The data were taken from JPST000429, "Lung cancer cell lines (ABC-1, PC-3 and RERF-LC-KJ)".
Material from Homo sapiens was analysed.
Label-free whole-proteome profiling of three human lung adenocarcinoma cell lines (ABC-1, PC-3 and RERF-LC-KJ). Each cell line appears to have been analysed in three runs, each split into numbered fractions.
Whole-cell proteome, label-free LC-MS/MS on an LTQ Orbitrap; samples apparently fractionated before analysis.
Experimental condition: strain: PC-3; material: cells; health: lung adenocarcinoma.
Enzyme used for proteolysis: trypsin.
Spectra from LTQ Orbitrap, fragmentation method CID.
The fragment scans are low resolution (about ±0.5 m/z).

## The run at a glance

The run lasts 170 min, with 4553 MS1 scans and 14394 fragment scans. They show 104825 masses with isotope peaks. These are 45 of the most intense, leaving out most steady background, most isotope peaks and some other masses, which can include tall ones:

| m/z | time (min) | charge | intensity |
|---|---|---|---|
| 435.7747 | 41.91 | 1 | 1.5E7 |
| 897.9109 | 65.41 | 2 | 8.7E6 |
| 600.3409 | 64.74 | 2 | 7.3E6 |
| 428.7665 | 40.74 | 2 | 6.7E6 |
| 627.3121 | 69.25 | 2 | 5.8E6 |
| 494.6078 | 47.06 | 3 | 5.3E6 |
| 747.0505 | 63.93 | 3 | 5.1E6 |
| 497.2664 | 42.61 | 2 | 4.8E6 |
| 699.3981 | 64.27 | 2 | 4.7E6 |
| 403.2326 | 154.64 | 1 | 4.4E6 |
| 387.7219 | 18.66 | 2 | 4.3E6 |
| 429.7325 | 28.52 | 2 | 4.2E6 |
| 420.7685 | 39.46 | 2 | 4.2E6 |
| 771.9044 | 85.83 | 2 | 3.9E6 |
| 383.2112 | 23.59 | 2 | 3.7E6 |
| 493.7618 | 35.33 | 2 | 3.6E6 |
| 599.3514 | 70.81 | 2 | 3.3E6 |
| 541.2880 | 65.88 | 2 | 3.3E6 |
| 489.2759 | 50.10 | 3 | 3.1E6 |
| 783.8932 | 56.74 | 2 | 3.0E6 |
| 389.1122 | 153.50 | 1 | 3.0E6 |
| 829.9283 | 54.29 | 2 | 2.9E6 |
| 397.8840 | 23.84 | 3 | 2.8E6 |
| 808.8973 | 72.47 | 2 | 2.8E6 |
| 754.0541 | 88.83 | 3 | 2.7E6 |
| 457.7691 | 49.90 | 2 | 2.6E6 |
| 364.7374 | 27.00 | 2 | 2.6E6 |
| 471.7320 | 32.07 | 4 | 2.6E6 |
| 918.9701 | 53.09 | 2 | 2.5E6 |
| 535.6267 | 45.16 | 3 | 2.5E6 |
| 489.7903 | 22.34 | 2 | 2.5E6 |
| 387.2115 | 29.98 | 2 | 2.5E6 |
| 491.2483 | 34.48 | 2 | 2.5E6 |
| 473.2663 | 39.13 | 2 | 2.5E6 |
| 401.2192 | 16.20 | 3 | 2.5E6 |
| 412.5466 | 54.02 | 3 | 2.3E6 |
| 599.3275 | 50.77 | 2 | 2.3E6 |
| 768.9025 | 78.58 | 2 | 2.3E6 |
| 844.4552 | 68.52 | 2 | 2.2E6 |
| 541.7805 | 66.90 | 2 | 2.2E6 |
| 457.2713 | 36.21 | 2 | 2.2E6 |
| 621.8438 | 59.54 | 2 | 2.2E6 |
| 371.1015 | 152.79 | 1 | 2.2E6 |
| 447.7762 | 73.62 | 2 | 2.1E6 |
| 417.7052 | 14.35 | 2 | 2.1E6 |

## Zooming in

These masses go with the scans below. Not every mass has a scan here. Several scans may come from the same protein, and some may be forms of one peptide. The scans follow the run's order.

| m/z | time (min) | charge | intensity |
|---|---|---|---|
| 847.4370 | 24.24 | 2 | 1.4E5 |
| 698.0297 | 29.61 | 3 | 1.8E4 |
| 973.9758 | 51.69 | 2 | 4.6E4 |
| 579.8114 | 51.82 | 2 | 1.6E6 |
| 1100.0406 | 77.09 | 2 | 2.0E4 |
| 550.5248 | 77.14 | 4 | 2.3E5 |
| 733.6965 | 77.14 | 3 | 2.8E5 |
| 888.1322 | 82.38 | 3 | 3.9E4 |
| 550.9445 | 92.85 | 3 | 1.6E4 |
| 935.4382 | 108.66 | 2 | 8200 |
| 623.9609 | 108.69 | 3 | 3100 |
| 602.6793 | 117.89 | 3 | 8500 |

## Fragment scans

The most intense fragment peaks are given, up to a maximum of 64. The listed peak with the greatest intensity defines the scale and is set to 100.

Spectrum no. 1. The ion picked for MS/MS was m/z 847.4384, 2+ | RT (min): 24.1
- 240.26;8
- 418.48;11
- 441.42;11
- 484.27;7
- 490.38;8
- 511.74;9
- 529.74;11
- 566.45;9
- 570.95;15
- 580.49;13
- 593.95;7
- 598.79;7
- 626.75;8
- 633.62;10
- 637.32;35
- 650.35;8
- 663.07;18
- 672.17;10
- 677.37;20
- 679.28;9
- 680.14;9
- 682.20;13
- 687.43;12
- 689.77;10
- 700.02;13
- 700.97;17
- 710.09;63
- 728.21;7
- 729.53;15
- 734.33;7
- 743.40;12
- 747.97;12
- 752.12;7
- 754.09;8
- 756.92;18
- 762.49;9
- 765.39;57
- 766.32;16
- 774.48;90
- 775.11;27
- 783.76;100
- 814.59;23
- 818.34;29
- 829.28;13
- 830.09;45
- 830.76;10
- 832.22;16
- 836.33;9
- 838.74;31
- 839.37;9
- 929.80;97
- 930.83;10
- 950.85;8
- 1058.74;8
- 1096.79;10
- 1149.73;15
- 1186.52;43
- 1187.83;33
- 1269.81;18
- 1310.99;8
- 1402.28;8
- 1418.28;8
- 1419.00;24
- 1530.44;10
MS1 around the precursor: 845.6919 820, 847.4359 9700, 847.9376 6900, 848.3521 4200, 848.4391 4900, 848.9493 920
Putative peptide: M[Oxidation]EFLVEPVPKEGFR (medium)
Annotation:
832.22: y7
929.80: y8 +P
529.74: y9++ +E
765.39: b6
1186.52: b10
593.95: b10++
1058.74: y9 or b9
838.74: precursor-H2O++
766.32: b6 M+1
930.83: y8 M+1

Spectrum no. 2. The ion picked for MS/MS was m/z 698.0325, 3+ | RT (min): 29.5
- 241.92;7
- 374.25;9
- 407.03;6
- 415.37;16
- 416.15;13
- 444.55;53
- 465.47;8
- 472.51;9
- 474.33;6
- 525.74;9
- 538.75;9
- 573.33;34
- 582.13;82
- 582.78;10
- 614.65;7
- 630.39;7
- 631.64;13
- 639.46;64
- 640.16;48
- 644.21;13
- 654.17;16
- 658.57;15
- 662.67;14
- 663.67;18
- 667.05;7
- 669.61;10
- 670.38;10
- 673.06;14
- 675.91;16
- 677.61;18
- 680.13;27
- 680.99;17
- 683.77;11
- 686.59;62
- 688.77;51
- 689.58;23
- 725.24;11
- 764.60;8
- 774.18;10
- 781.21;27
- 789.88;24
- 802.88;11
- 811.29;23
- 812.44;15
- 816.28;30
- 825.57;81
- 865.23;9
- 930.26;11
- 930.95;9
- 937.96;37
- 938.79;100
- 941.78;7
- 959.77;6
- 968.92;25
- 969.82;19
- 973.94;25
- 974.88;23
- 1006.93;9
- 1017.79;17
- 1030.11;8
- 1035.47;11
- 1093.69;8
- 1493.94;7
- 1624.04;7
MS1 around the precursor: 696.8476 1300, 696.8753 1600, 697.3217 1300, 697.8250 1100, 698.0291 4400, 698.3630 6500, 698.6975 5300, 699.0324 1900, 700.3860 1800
Putative peptide: unknown

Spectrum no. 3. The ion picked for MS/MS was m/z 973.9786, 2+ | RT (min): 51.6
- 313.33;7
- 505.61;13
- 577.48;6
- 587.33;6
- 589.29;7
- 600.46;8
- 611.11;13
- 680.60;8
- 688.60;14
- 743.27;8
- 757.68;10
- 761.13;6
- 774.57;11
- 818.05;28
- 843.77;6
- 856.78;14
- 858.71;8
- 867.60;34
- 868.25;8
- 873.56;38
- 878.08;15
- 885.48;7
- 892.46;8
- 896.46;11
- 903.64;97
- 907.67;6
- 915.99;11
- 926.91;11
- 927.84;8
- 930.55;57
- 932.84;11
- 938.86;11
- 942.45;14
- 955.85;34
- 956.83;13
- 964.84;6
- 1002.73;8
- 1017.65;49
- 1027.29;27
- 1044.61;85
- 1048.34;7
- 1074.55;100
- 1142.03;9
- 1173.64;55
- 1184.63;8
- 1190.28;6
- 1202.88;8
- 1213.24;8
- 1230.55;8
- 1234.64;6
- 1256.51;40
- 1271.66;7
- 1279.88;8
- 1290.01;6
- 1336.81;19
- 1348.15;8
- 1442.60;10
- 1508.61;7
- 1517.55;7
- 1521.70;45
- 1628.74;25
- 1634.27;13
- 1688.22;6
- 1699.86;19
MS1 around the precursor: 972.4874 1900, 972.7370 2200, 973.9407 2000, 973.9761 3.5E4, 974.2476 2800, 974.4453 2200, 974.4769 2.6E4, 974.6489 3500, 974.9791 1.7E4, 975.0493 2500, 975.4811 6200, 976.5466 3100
Putative peptide: QMLKVSSENSNPEQDLK (fairly high)
Annotation:
930.55: y8
1044.61: y9 +N
1173.64: y10 +E
587.33: y10++
600.46: b5
774.57: b7 +SS
903.64: b8 +E
1017.65: b9 +N
885.48: b8-H2O

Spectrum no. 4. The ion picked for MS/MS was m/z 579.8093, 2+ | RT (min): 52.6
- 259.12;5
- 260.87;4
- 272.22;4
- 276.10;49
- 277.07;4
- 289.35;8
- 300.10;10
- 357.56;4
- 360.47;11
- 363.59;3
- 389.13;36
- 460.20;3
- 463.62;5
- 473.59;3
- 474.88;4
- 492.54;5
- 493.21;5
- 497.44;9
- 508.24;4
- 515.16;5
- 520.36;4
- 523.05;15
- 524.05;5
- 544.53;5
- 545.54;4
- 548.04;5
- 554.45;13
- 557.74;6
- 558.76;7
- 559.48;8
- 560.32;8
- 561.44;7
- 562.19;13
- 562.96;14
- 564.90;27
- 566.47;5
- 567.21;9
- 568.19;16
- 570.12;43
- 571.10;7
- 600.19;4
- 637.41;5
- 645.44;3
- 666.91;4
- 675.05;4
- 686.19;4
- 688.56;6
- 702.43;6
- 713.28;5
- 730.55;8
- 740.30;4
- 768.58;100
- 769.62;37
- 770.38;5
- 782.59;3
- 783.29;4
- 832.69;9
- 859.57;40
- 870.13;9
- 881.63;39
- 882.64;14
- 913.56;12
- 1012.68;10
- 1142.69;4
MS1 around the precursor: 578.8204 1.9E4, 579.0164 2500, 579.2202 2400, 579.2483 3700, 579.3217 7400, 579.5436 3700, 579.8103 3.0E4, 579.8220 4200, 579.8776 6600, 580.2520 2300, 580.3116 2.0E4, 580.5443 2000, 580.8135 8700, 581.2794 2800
Putative peptide: none found

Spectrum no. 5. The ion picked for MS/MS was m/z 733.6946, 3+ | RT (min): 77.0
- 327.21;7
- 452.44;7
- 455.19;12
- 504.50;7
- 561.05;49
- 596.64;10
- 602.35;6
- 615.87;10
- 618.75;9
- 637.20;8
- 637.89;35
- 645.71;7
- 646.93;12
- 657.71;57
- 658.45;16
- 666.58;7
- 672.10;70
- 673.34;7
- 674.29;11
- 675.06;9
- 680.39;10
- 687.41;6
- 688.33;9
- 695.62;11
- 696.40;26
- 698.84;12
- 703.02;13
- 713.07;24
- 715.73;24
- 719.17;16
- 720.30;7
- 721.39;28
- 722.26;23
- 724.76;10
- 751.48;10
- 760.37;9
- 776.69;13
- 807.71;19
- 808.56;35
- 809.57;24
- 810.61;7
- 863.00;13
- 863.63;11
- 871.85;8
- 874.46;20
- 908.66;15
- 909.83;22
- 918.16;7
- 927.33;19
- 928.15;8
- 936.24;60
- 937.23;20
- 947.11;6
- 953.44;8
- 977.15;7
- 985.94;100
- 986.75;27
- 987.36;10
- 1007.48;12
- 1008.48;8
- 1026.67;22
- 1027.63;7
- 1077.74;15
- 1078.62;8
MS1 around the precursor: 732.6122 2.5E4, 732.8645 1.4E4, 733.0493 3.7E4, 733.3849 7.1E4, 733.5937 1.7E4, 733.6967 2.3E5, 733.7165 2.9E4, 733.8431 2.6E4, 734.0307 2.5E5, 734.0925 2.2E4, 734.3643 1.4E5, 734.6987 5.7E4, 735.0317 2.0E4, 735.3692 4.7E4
Putative peptide: [Acetyl]-APFPEEVDVFTAPHWRMK (fairly high)
Annotation:
637.20: y10++
808.56: y13++ +EVD
455.19: b4
927.33: b8
637.89: b11++ +VFT
602.35: y4-H2O
1026.67: y8 or b9
928.15: b8 M+1

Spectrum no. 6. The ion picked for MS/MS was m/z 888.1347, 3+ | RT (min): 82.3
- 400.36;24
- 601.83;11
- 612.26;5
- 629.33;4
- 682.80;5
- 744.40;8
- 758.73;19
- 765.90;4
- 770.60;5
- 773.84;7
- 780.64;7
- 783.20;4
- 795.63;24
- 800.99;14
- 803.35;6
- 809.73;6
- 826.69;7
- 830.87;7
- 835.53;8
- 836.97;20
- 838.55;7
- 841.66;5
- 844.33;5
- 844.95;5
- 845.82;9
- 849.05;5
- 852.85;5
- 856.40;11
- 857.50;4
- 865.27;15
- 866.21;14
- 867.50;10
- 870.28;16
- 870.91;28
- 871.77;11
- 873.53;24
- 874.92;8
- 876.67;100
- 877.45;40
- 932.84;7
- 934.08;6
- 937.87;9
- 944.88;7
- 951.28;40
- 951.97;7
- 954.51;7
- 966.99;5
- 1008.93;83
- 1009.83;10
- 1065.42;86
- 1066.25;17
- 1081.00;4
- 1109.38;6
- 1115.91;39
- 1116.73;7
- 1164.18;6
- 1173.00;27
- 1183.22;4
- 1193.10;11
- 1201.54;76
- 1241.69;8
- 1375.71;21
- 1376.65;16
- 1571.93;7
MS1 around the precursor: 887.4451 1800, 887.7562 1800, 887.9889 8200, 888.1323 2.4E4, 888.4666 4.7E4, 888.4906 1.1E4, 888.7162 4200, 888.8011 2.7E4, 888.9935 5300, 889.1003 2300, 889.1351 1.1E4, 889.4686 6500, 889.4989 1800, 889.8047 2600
Putative peptide: GVWKGDDDAPPHDVAPPLDLLPPIK (low)
Annotation:
795.63: y7
873.53: b8
856.40: b8-NH3
857.50: b8-NH3 M+1

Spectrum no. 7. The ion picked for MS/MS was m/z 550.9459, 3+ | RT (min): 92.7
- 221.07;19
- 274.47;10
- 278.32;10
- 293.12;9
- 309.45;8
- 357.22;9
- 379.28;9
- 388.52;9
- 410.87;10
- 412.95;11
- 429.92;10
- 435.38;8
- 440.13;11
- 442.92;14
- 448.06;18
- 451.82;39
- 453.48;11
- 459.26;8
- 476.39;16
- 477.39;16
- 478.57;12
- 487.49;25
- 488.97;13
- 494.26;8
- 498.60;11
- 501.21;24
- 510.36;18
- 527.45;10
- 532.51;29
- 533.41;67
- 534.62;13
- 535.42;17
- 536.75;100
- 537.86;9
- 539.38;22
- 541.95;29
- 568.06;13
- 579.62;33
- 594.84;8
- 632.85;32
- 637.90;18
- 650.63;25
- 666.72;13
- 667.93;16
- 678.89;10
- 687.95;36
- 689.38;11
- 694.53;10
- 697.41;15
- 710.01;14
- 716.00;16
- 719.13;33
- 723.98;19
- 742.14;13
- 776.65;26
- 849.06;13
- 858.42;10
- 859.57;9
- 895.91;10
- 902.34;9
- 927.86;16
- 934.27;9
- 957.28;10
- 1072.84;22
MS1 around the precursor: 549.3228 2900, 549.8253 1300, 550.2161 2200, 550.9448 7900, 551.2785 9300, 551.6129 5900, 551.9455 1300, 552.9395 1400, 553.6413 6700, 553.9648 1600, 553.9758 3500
Putative peptide: GYGTPGPGGDLPAAPAPR (fairly high)
Annotation:
716.00: y16++
278.32: b3 +GYG
379.28: b4 +T
476.39: b5 +P
533.41: b6 +G
535.42: b12++
579.62: y13-H2O++
221.07: b2 or y4++

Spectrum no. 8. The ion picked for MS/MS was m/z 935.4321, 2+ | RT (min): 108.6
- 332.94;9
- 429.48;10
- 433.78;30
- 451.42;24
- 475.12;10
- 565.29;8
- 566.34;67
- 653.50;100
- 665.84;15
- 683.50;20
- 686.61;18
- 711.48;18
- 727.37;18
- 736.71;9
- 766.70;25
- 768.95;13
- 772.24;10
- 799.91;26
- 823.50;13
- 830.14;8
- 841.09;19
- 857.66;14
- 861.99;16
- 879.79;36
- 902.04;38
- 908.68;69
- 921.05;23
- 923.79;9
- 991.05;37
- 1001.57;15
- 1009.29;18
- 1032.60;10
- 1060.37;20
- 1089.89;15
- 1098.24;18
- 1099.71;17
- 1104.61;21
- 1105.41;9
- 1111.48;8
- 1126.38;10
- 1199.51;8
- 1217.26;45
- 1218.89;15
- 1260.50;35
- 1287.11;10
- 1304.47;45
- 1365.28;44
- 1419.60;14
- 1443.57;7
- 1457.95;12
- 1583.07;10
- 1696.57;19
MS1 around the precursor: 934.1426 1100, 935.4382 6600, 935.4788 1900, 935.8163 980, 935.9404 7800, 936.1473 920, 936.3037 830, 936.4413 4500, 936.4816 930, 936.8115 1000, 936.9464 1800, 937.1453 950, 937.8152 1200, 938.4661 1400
Putative peptide: ADFYMFSELLSDYIR (fairly high)
Annotation:
451.42: y3 +YIR
566.34: y4 +D
653.50: y5 +S
766.70: y6 +L
879.79: y7 +L
768.95: y12++
1104.61: b9
1304.47: b11 +LS
1419.60: b12 +D
1199.51: b10-H2O
1105.41: b9 M+1

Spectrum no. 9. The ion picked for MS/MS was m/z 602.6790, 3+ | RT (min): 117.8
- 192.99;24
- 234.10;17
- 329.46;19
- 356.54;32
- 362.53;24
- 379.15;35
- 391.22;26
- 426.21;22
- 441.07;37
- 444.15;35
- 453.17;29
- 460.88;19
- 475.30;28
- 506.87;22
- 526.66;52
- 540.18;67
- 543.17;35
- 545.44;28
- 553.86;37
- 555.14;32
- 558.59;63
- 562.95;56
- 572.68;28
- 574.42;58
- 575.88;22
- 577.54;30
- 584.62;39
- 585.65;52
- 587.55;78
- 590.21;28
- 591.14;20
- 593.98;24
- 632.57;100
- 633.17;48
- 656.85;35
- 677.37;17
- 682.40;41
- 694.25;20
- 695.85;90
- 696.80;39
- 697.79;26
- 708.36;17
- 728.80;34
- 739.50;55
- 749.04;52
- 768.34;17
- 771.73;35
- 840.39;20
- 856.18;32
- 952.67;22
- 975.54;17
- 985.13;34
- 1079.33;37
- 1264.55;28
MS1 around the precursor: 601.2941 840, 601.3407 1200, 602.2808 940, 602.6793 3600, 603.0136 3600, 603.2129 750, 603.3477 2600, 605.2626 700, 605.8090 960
Putative peptide: VNFIHLILEALVDGPR (high)
Annotation:
444.15: y4
543.17: y5 +V
856.18: y8 +EAL
362.53: b6++
540.18: b9++ +ILE
575.88: b10++ +A
632.57: b11++ +L
682.40: b12++ +V
739.50: b13++ +D
768.34: b14++ +G
426.21: y4-H2O

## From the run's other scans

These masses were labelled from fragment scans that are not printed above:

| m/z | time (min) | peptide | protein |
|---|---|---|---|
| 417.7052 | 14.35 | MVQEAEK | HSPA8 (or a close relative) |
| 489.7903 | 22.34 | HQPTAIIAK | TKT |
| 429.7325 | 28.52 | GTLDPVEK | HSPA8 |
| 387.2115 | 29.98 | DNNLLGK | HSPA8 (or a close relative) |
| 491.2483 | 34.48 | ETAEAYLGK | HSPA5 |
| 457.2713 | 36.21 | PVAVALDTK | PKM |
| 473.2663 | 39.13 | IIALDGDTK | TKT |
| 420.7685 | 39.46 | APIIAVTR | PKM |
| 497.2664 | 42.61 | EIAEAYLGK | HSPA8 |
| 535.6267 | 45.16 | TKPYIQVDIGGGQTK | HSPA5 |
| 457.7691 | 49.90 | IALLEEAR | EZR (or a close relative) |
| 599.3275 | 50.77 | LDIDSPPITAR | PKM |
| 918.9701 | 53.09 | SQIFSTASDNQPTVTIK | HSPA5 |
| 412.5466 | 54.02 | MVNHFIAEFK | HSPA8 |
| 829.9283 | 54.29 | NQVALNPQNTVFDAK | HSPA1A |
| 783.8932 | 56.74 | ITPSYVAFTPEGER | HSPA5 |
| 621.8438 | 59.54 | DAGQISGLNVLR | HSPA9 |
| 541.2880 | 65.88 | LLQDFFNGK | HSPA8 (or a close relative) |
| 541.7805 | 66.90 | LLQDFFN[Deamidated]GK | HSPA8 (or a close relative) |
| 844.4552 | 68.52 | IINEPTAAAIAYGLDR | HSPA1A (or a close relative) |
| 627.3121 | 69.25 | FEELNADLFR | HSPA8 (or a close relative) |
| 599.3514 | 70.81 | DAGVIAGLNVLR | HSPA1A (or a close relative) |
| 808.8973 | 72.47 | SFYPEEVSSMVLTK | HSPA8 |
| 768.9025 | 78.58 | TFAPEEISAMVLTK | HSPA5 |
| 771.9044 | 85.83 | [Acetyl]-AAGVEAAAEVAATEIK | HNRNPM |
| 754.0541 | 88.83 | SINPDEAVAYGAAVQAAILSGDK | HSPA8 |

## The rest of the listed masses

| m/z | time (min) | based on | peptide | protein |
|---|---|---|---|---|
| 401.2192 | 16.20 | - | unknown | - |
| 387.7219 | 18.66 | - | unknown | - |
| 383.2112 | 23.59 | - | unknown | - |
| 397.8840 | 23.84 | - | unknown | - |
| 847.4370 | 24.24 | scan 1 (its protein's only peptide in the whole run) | M[Oxidation]EFLVEPVPKEGFR (uncertain) | ENGASE, if the peptide is right (rests on one peptide) |
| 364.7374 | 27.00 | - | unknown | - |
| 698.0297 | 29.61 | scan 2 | unknown | - |
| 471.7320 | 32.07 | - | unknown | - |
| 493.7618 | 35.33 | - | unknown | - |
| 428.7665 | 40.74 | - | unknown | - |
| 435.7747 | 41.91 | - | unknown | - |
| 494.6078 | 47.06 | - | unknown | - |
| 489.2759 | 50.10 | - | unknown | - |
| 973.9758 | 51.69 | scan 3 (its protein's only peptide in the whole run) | QMLKVSSENSNPEQDLK | POTEG (rests on one peptide) |
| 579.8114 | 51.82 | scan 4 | unknown | - |
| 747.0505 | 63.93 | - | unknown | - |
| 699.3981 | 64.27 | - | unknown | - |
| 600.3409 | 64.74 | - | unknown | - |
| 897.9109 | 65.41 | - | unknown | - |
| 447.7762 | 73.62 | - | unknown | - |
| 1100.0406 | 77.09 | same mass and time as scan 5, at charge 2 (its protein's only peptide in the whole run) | [Acetyl]-APFPEEVDVFTAPHWRMK | FBXL5 (rests on one peptide) |
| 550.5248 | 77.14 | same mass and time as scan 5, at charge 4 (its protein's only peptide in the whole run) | [Acetyl]-APFPEEVDVFTAPHWRMK | FBXL5 (rests on one peptide) |
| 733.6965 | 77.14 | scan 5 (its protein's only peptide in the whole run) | [Acetyl]-APFPEEVDVFTAPHWRMK | FBXL5 (rests on one peptide) |
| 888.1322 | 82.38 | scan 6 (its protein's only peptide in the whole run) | GVWKGDDDAPPHDVAPPLDLLPPIK (only a guess) | KIAA2012, if the peptide is right (rests on one peptide) |
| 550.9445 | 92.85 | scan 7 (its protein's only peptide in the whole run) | GYGTPGPGGDLPAAPAPR | BHLHE23 (rests on one peptide) |
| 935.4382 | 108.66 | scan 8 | ADFYMFSELLSDYIR | SNX2 |
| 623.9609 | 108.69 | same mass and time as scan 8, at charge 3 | ADFYMFSELLSDYIR | SNX2 |
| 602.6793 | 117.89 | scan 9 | VNFIHLILEALVDGPR | CERCAM |
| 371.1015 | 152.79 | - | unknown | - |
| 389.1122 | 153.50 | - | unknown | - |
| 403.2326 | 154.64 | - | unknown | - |